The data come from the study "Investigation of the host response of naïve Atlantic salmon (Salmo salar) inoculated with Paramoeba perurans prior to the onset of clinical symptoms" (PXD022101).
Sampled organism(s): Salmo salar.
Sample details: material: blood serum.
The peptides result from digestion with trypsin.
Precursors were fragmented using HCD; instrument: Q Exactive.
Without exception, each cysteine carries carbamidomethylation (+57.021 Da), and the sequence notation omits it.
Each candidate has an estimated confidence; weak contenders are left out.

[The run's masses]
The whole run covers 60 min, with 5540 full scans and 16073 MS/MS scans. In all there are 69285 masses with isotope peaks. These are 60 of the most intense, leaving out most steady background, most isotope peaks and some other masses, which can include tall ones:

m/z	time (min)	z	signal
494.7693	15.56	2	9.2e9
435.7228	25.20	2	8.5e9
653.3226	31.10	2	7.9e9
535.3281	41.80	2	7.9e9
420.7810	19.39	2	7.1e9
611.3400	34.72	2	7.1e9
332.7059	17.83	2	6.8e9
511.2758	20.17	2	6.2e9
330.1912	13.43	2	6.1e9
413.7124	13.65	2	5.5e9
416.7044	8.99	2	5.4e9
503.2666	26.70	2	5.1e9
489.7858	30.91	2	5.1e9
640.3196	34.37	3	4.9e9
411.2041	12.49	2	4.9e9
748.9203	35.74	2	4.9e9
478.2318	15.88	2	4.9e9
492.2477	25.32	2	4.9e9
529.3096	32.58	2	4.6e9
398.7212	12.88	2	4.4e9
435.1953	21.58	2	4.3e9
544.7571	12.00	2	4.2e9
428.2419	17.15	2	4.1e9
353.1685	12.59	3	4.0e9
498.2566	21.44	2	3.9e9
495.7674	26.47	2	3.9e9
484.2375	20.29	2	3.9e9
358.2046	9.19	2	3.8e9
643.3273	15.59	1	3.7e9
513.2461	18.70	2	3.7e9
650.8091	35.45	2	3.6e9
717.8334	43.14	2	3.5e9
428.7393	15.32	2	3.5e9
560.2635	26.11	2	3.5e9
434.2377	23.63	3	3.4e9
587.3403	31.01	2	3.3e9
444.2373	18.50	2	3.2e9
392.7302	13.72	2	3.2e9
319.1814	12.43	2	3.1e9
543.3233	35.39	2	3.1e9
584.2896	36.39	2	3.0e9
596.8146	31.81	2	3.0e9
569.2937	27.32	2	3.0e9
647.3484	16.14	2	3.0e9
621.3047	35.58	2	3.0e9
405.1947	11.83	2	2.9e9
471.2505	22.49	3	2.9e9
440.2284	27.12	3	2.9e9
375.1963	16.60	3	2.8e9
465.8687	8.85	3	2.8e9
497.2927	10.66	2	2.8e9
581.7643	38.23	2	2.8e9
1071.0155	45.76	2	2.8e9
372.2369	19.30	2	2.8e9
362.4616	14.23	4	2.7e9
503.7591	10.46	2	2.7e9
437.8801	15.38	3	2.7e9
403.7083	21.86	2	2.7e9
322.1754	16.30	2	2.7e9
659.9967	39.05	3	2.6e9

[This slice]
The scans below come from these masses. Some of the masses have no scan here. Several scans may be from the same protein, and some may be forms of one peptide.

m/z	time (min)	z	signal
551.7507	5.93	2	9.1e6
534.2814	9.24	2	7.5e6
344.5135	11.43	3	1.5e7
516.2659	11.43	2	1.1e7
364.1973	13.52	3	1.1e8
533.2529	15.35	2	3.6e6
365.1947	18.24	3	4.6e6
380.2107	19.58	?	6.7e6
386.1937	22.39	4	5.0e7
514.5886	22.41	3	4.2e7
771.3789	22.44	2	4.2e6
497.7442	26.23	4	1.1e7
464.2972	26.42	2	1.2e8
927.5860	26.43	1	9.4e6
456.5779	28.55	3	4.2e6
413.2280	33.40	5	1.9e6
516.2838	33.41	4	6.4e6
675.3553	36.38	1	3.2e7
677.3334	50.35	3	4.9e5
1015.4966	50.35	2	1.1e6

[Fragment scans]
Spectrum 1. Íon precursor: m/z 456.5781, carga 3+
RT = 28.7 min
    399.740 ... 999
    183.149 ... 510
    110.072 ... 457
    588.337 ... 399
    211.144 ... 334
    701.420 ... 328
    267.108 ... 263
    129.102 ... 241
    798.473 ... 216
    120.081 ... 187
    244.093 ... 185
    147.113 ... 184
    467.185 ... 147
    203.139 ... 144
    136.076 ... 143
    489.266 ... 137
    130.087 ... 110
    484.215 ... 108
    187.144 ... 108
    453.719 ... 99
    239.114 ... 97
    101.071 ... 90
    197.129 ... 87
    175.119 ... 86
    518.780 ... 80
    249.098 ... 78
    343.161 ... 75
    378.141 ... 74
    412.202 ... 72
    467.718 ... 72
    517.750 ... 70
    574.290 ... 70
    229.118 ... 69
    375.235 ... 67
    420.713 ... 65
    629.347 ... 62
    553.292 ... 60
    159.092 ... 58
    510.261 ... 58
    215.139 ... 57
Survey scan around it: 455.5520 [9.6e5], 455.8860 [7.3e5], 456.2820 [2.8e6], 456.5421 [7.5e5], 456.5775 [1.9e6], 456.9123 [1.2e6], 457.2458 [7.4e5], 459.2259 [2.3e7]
Matches: {"HEEAKIDQLTLA": 0.70}
Fragment annotation: 101.071 = imm. Q, 110.072 = imm. H, 203.139 = y2, 239.114 = a2, 249.098 = b2-18, 267.108 = b2, 378.141 = b3-18, 412.202 = b7^2, 467.185 = b4, 467.718 = b8-17^2, 574.290 = b10-18^2

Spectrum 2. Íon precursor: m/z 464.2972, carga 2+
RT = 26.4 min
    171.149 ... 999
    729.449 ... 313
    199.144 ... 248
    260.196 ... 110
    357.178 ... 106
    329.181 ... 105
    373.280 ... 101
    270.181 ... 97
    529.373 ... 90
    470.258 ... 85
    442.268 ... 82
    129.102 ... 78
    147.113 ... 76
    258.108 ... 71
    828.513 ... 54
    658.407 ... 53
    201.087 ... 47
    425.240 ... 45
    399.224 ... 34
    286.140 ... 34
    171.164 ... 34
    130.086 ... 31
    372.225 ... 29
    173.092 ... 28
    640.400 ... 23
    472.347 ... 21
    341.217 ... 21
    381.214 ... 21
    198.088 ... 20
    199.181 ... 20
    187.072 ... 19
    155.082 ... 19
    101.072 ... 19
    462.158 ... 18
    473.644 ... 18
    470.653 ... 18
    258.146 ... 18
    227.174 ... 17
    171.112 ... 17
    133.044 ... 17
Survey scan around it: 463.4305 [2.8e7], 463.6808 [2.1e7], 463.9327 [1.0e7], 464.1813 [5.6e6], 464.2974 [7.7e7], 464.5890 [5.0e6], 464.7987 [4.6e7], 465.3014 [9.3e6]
Matches: {"VVAEGVLIK": 0.99}
Fragment annotation: 129.102 = y1-18, 130.086 = y1-17, 147.113 = y1, 171.112 = VA internal, 171.149 = a2, 173.092 = AE-28 internal, 187.072 = EG internal, 199.144 = b2, 199.181 = LI-28 internal, 201.087 = AE internal, 227.174 = LI internal, 258.108 = AEG internal, 260.196 = y2, 270.181 = b3, 286.140 = EGV internal, 357.178 = VAEG internal, 373.280 = y3, 381.214 = b4-18, 399.224 = b4, 472.347 = y4, 529.373 = y5, 640.400 = y6-18, 658.407 = y6, 729.449 = y7, 828.513 = y8

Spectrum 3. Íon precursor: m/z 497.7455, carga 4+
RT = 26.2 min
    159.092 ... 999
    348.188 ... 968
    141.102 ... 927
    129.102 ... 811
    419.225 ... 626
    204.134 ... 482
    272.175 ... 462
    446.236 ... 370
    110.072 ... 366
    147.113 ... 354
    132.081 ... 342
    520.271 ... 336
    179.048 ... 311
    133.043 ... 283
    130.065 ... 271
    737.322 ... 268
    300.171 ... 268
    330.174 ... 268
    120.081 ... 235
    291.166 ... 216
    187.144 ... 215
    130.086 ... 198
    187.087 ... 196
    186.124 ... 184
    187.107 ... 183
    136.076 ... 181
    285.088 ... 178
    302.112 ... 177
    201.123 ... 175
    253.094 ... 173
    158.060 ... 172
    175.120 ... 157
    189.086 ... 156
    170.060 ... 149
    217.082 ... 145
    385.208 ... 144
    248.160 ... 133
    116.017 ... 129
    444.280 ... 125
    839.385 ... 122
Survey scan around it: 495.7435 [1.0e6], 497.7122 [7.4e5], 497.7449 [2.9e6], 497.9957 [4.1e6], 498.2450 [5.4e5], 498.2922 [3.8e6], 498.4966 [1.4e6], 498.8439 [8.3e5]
Matches: {"IWDTIEKHDIGCTAGSGK": 0.90}
Fragment annotation: 110.072 = imm. H, 129.102 = y1-18, 130.086 = y1-17, 133.043 = imm. C(cam), 147.113 = y1, 159.092 = imm. W, 186.124 = y2-18, 187.107 = y2-17, 189.086 = DT-28 internal, 204.134 = y2, 217.082 = DT internal, 253.094 = HD internal, 272.175 = a2, 291.166 = y3, 300.171 = b2, 302.112 = WD internal, 330.174 = y4-18, 348.188 = y4, 419.225 = y5, 520.271 = y6, 737.322 = y8

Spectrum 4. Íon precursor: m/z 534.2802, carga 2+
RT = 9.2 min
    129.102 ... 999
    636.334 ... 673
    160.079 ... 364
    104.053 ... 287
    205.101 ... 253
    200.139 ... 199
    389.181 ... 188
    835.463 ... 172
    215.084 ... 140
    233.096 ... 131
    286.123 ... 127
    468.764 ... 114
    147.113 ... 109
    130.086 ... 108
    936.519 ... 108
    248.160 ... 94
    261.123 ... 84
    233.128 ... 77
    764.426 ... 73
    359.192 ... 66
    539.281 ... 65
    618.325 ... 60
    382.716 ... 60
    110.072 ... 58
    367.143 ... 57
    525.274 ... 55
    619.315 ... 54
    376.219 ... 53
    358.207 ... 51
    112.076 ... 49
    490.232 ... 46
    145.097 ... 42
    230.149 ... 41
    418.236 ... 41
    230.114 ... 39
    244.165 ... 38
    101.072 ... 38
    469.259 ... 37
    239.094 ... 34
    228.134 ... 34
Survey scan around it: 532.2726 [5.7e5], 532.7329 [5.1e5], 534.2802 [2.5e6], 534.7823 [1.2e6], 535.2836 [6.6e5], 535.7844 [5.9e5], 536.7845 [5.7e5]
Matches: {"MTAKPYQTK": 0.99}
Fragment annotation: 101.072 = imm. Q, 104.053 = imm. M, 129.102 = y1-18, 130.086 = y1-17, 147.113 = y1, 200.139 = AK internal, 205.101 = a2, 215.084 = b2-18, 230.114 = QT internal, 230.149 = y2-18, 233.096 = b2, 233.128 = PY-28 internal, 248.160 = y2, 261.123 = PY internal, 286.123 = b3-18, 358.207 = y3-18, 359.192 = y3-17, 376.219 = y3, 382.716 = y6^2, 389.181 = PYQ internal, 418.236 = y7^2, 468.764 = y8^2, 490.232 = PYQT internal, 525.274 = prec-18^2, 539.281 = y4, 618.325 = y5-18, 619.315 = y5-17, 636.334 = y5, 764.426 = y6, 835.463 = y7, 936.519 = y8

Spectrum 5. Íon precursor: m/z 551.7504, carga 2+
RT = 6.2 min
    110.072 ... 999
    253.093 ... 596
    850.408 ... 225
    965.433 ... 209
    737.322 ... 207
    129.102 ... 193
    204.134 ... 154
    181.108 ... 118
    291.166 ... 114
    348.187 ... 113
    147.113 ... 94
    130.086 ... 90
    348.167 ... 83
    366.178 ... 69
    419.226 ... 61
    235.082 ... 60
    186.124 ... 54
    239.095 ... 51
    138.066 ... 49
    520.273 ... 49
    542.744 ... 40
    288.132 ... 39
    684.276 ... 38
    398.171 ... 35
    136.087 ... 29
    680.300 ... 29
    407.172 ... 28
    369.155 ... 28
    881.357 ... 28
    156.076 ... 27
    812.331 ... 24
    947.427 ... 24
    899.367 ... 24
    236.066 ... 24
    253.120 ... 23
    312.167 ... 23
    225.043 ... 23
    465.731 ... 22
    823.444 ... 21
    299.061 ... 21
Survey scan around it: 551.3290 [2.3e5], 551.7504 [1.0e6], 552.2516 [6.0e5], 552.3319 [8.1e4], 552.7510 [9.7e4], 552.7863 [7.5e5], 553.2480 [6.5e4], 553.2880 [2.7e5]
Compared with scan 3, the neutral mass is about 885.47 Da lighter. Shared peaks include scan 3's y1, y2, y3, y4, y5, y6 and y8.
Matches: {"HDIGCTAGSGK": 0.99}
Fragment annotation: 110.072 = imm. H, 129.102 = y1-18, 130.086 = y1-17, 147.113 = y1, 186.124 = y2-18, 204.134 = y2, 235.082 = b2-18, 253.093 = b2, 291.166 = y3, 348.167 = b3-18, 348.187 = y4, 366.178 = b3, 369.155 = b7-18^2, 419.226 = y5, 520.273 = y6, 542.744 = prec-18^2, 680.300 = y7, 684.276 = b6, 737.322 = y8, 812.331 = b8, 850.408 = y9, 881.357 = b9-18, 899.367 = b9, 947.427 = y10-18, 965.433 = y10

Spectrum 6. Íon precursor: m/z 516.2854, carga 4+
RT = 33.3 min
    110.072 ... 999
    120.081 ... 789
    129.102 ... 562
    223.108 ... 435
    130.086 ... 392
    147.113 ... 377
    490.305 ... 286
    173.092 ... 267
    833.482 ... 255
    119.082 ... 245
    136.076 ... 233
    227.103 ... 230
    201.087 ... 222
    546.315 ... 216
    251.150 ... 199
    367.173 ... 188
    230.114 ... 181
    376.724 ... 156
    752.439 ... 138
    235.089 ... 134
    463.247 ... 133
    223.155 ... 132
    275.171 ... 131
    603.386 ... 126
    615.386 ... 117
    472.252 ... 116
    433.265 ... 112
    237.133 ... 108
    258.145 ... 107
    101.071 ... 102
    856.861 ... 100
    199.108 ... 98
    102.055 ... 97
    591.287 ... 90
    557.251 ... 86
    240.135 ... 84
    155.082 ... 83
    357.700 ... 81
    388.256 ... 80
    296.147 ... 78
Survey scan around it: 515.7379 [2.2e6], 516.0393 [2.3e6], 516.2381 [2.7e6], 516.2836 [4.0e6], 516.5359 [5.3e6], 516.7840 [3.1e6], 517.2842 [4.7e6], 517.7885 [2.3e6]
Matches: {"TQHIKDTFPEIHNLLQK": 0.90}
Fragment annotation: 101.071 = imm. Q, 102.055 = imm. E, 110.072 = imm. H, 120.081 = imm. F, 129.102 = y1-18, 130.086 = y1-17, 147.113 = y1, 199.108 = PE-28 internal, 223.155 = HI-28 internal, 227.103 = PE internal, 230.114 = b2, 251.150 = HI internal, 258.145 = y2-17, 275.171 = y2, 367.173 = b3, 376.724 = y6^2, 388.256 = y3, 433.265 = y7^2, 546.315 = y9^2, 591.287 = PEIHN internal, 615.386 = y5, 752.439 = y6

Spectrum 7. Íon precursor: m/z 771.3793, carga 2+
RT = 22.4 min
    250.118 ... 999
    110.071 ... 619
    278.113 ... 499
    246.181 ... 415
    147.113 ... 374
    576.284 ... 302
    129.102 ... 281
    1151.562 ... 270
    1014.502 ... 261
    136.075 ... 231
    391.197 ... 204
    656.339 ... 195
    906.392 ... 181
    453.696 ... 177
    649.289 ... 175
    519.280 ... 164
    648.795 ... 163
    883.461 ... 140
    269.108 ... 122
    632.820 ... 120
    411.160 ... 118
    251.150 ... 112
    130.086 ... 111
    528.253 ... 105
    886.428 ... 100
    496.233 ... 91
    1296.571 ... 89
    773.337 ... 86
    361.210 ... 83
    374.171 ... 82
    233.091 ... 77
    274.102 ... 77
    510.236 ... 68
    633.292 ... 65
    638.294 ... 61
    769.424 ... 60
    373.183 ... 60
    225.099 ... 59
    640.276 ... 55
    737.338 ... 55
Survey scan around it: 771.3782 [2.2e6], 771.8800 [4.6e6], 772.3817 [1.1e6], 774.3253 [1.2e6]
Matches: {"NYIHMNIHSADVK": 0.99}
Fragment annotation: 110.071 = imm. H, 129.102 = y1-18, 130.086 = y1-17, 136.075 = imm. Y, 147.113 = y1, 225.099 = HS internal, 246.181 = y2, 250.118 = a2, 251.150 = IH internal, 269.108 = HM internal, 274.102 = SAD internal, 278.113 = b2, 361.210 = y3, 373.183 = b3-18, 374.171 = b3-17, 391.197 = b3, 411.160 = HSAD internal, 496.233 = IHMN internal, 510.236 = b4-18, 519.280 = y5, 528.253 = b4, 576.284 = y10^2, 632.820 = y11^2, 640.276 = b11-17^2, 648.795 = b11^2, 656.339 = y6, 769.424 = y7, 773.337 = b6, 883.461 = y8, 886.428 = b7, 1014.502 = y9, 1151.562 = y10, 1296.571 = b11

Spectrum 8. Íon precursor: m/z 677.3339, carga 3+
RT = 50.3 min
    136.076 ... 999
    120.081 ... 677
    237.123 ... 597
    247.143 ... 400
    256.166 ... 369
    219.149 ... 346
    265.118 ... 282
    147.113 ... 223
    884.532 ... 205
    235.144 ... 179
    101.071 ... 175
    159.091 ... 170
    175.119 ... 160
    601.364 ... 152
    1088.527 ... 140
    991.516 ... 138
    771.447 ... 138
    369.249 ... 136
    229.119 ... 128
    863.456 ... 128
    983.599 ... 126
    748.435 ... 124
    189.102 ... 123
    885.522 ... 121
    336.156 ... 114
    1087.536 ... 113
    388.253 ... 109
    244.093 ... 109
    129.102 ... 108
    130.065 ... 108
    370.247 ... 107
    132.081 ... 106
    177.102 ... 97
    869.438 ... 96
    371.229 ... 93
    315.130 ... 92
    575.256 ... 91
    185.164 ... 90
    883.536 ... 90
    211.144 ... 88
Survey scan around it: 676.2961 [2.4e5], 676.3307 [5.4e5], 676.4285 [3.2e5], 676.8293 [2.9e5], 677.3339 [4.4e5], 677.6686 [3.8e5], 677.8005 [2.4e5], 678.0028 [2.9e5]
Matches: {"VFVEAQDYSGADFNVQIK": 0.90}
Fragment annotation: 101.071 = imm. Q, 120.081 = imm. F, 129.102 = y1-18, 136.076 = imm. Y, 147.113 = y1, 219.149 = a2, 229.119 = VE internal, 244.093 = QD internal, 247.143 = b2, 315.130 = AQD internal, 371.229 = y3-17, 388.253 = y3, 601.364 = y5, 748.435 = y6, 863.456 = y7, 991.516 = y9

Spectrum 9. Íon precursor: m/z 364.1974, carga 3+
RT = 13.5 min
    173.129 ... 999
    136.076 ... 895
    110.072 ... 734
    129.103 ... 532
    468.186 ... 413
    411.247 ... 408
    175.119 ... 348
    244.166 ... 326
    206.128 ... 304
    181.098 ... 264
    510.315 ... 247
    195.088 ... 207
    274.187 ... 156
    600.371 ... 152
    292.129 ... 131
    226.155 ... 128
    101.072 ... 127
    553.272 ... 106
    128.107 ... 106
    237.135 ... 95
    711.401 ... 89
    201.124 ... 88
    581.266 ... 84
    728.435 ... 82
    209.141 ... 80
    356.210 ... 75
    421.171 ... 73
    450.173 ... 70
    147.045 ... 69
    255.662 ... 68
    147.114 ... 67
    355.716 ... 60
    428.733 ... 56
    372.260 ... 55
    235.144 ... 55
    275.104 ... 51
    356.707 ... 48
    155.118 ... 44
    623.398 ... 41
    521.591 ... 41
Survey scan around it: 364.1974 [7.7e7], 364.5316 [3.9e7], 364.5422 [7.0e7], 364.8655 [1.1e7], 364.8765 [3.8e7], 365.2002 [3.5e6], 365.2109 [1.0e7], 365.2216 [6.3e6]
Matches: {"HGGTDIVHVR": 0.99}
Fragment annotation: 110.072 = imm. H, 175.119 = y1, 195.088 = b2, 206.128 = y3^2, 255.662 = y4^2, 274.187 = y2, 411.247 = y3, 450.173 = b5-18, 468.186 = b5, 510.315 = y4, 553.272 = a6, 581.266 = b6, 623.398 = y5

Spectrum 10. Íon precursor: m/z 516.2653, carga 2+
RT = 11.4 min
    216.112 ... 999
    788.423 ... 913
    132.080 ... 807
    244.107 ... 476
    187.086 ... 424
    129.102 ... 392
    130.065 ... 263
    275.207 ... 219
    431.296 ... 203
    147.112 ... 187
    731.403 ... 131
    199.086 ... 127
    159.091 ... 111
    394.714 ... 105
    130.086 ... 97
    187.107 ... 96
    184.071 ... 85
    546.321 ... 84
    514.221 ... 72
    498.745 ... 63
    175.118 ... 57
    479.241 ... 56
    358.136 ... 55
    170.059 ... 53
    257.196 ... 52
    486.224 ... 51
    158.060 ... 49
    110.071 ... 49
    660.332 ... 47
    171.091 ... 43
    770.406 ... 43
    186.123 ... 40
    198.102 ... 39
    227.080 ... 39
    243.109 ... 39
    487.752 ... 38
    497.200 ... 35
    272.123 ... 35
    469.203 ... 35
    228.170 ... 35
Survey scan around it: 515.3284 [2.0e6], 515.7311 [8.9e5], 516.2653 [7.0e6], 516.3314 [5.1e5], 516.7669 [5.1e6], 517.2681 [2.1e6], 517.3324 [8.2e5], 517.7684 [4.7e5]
Matches: {"GWGGQDGVKK": 0.99}
Fragment annotation: 129.102 = y1-18, 130.086 = y1-17, 147.112 = y1, 159.091 = imm. W, 216.112 = a2, 228.170 = VK internal, 243.109 = GGQ internal, 244.107 = b2, 257.196 = y2-18, 272.123 = DGV internal, 275.207 = y2, 358.136 = GGQD internal, 394.714 = y8^2, 431.296 = y4, 479.241 = y9-17^2, 487.752 = y9^2, 546.321 = y5, 731.403 = y7, 770.406 = y8-18, 788.423 = y8

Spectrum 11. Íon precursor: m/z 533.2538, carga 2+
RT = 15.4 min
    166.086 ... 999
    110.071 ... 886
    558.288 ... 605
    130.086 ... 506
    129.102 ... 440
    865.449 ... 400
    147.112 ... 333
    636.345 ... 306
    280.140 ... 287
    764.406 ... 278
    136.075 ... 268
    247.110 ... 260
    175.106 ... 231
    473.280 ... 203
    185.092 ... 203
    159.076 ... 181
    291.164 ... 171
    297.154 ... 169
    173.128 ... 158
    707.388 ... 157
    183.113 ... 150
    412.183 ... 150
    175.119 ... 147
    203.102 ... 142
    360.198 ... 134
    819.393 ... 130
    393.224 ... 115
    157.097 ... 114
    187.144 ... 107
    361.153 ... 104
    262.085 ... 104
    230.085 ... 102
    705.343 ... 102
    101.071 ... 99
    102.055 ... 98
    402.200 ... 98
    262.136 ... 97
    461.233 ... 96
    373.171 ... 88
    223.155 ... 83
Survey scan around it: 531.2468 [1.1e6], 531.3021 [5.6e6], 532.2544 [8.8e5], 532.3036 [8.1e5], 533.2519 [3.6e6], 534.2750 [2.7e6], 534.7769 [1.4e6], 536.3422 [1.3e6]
Matches: {"VM(+15.99)NFPAQDK": 0.99}
Fragment annotation: 101.071 = imm. Q, 129.102 = y1-18, 130.086 = y1-17, 147.112 = y1, 183.113 = b2-64, 247.110 = b2, 262.136 = y2, 297.154 = b3-64, 361.153 = b3, 373.171 = y3-17, 412.183 = PAQD internal, 461.233 = y4, 558.288 = y5, 705.343 = y6, 819.393 = y7

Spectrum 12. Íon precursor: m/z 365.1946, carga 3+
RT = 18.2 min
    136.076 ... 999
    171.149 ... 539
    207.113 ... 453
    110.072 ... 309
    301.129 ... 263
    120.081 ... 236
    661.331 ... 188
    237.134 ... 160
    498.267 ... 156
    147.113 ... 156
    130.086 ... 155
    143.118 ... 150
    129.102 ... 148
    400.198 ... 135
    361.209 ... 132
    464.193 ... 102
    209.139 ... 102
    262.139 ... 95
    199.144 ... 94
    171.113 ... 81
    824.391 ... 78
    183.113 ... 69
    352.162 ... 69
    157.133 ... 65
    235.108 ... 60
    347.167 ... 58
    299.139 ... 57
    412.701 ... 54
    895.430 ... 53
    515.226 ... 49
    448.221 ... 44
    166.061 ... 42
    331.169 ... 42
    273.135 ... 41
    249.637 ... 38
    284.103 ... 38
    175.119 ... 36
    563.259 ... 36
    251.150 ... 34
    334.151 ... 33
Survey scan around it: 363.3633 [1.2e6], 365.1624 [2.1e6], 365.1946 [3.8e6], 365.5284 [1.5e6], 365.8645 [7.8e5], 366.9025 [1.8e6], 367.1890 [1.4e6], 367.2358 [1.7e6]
Matches: {"VVAYYHVDK": 0.99}
Fragment annotation: 110.072 = imm. H, 129.102 = y1-18, 130.086 = y1-17, 136.076 = imm. Y, 143.118 = VA-28 internal, 147.113 = y1, 171.113 = VA internal, 171.149 = a2, 199.144 = b2, 207.113 = AY-28 internal, 209.139 = HV-28 internal, 235.108 = AY internal, 237.134 = HV internal, 249.637 = y4^2, 262.139 = y2, 273.135 = YH-28 internal, 301.129 = YH internal, 331.169 = y5^2, 352.162 = HVD internal, 361.209 = y3, 400.198 = YHV internal, 412.701 = y6^2, 448.221 = y7^2, 464.193 = YYH internal, 498.267 = y4, 515.226 = YHVD internal, 563.259 = YYHV internal, 661.331 = y5, 824.391 = y6, 895.430 = y7

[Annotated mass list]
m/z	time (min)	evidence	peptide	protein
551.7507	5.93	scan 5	HDIGCTAGSGK	LOW QUALITY PROTEIN: complement C3 (A0A1S3PMF1)
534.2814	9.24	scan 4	MTAKPYQTK	LOW QUALITY PROTEIN: complement C3 (A0A1S3PMF1)
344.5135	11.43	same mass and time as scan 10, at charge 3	GWGGQDGVKK	LOW QUALITY PROTEIN: complement C3 (A0A1S3PMF1)
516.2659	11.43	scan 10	GWGGQDGVKK	LOW QUALITY PROTEIN: complement C3 (A0A1S3PMF1)
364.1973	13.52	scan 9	HGGTDIVHVR	LOW QUALITY PROTEIN: complement C3 (A0A1S3PMF1)
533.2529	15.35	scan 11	VM(+15.99)NFPAQDK	LOW QUALITY PROTEIN: complement C3 (A0A1S3PMF1)
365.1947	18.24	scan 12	VVAYYHVDK	LOW QUALITY PROTEIN: complement C3 (A0A1S3PMF1)
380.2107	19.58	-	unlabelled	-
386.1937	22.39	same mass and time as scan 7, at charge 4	NYIHMNIHSADVK	LOW QUALITY PROTEIN: complement C3 (A0A1S3PMF1)
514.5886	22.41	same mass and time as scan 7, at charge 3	NYIHMNIHSADVK	LOW QUALITY PROTEIN: complement C3 (A0A1S3PMF1)
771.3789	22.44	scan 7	NYIHMNIHSADVK	LOW QUALITY PROTEIN: complement C3 (A0A1S3PMF1)
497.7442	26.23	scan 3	IWDTIEKHDIGCTAGSGK	LOW QUALITY PROTEIN: complement C3 (A0A1S3PMF1)
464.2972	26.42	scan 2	VVAEGVLIK	LOW QUALITY PROTEIN: complement C3 (A0A1S3PMF1)
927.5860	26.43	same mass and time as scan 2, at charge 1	VVAEGVLIK	LOW QUALITY PROTEIN: complement C3 (A0A1S3PMF1)
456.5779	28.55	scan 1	HEEAKIDQLTLA (uncertain)	LOW QUALITY PROTEIN: complement C3 (A0A1S3PMF1), if the peptide is right
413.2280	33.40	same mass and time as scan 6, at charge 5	TQHIKDTFPEIHNLLQK	LOW QUALITY PROTEIN: complement C3 (A0A1S3PMF1)
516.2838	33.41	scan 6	TQHIKDTFPEIHNLLQK	LOW QUALITY PROTEIN: complement C3 (A0A1S3PMF1)
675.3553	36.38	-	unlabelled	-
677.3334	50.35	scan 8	VFVEAQDYSGADFNVQIK	LOW QUALITY PROTEIN: complement C3 (A0A1S3PMF1)
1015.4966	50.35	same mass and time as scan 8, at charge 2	VFVEAQDYSGADFNVQIK	LOW QUALITY PROTEIN: complement C3 (A0A1S3PMF1)

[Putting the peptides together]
- Scans 2, 3, 4, 5, 6, 7, 8, 9, 10, 11 and 12: 11 peptides of LOW QUALITY PROTEIN: complement C3 (LOC106586139, A0A1S3PMF1). These scans cover residues 41-67, 302-318, 438-446, 451-463, 528-536, 608-625, 906-915, 919-927 and 940-949 of its 1649 residues. Scan 1 may belong here too.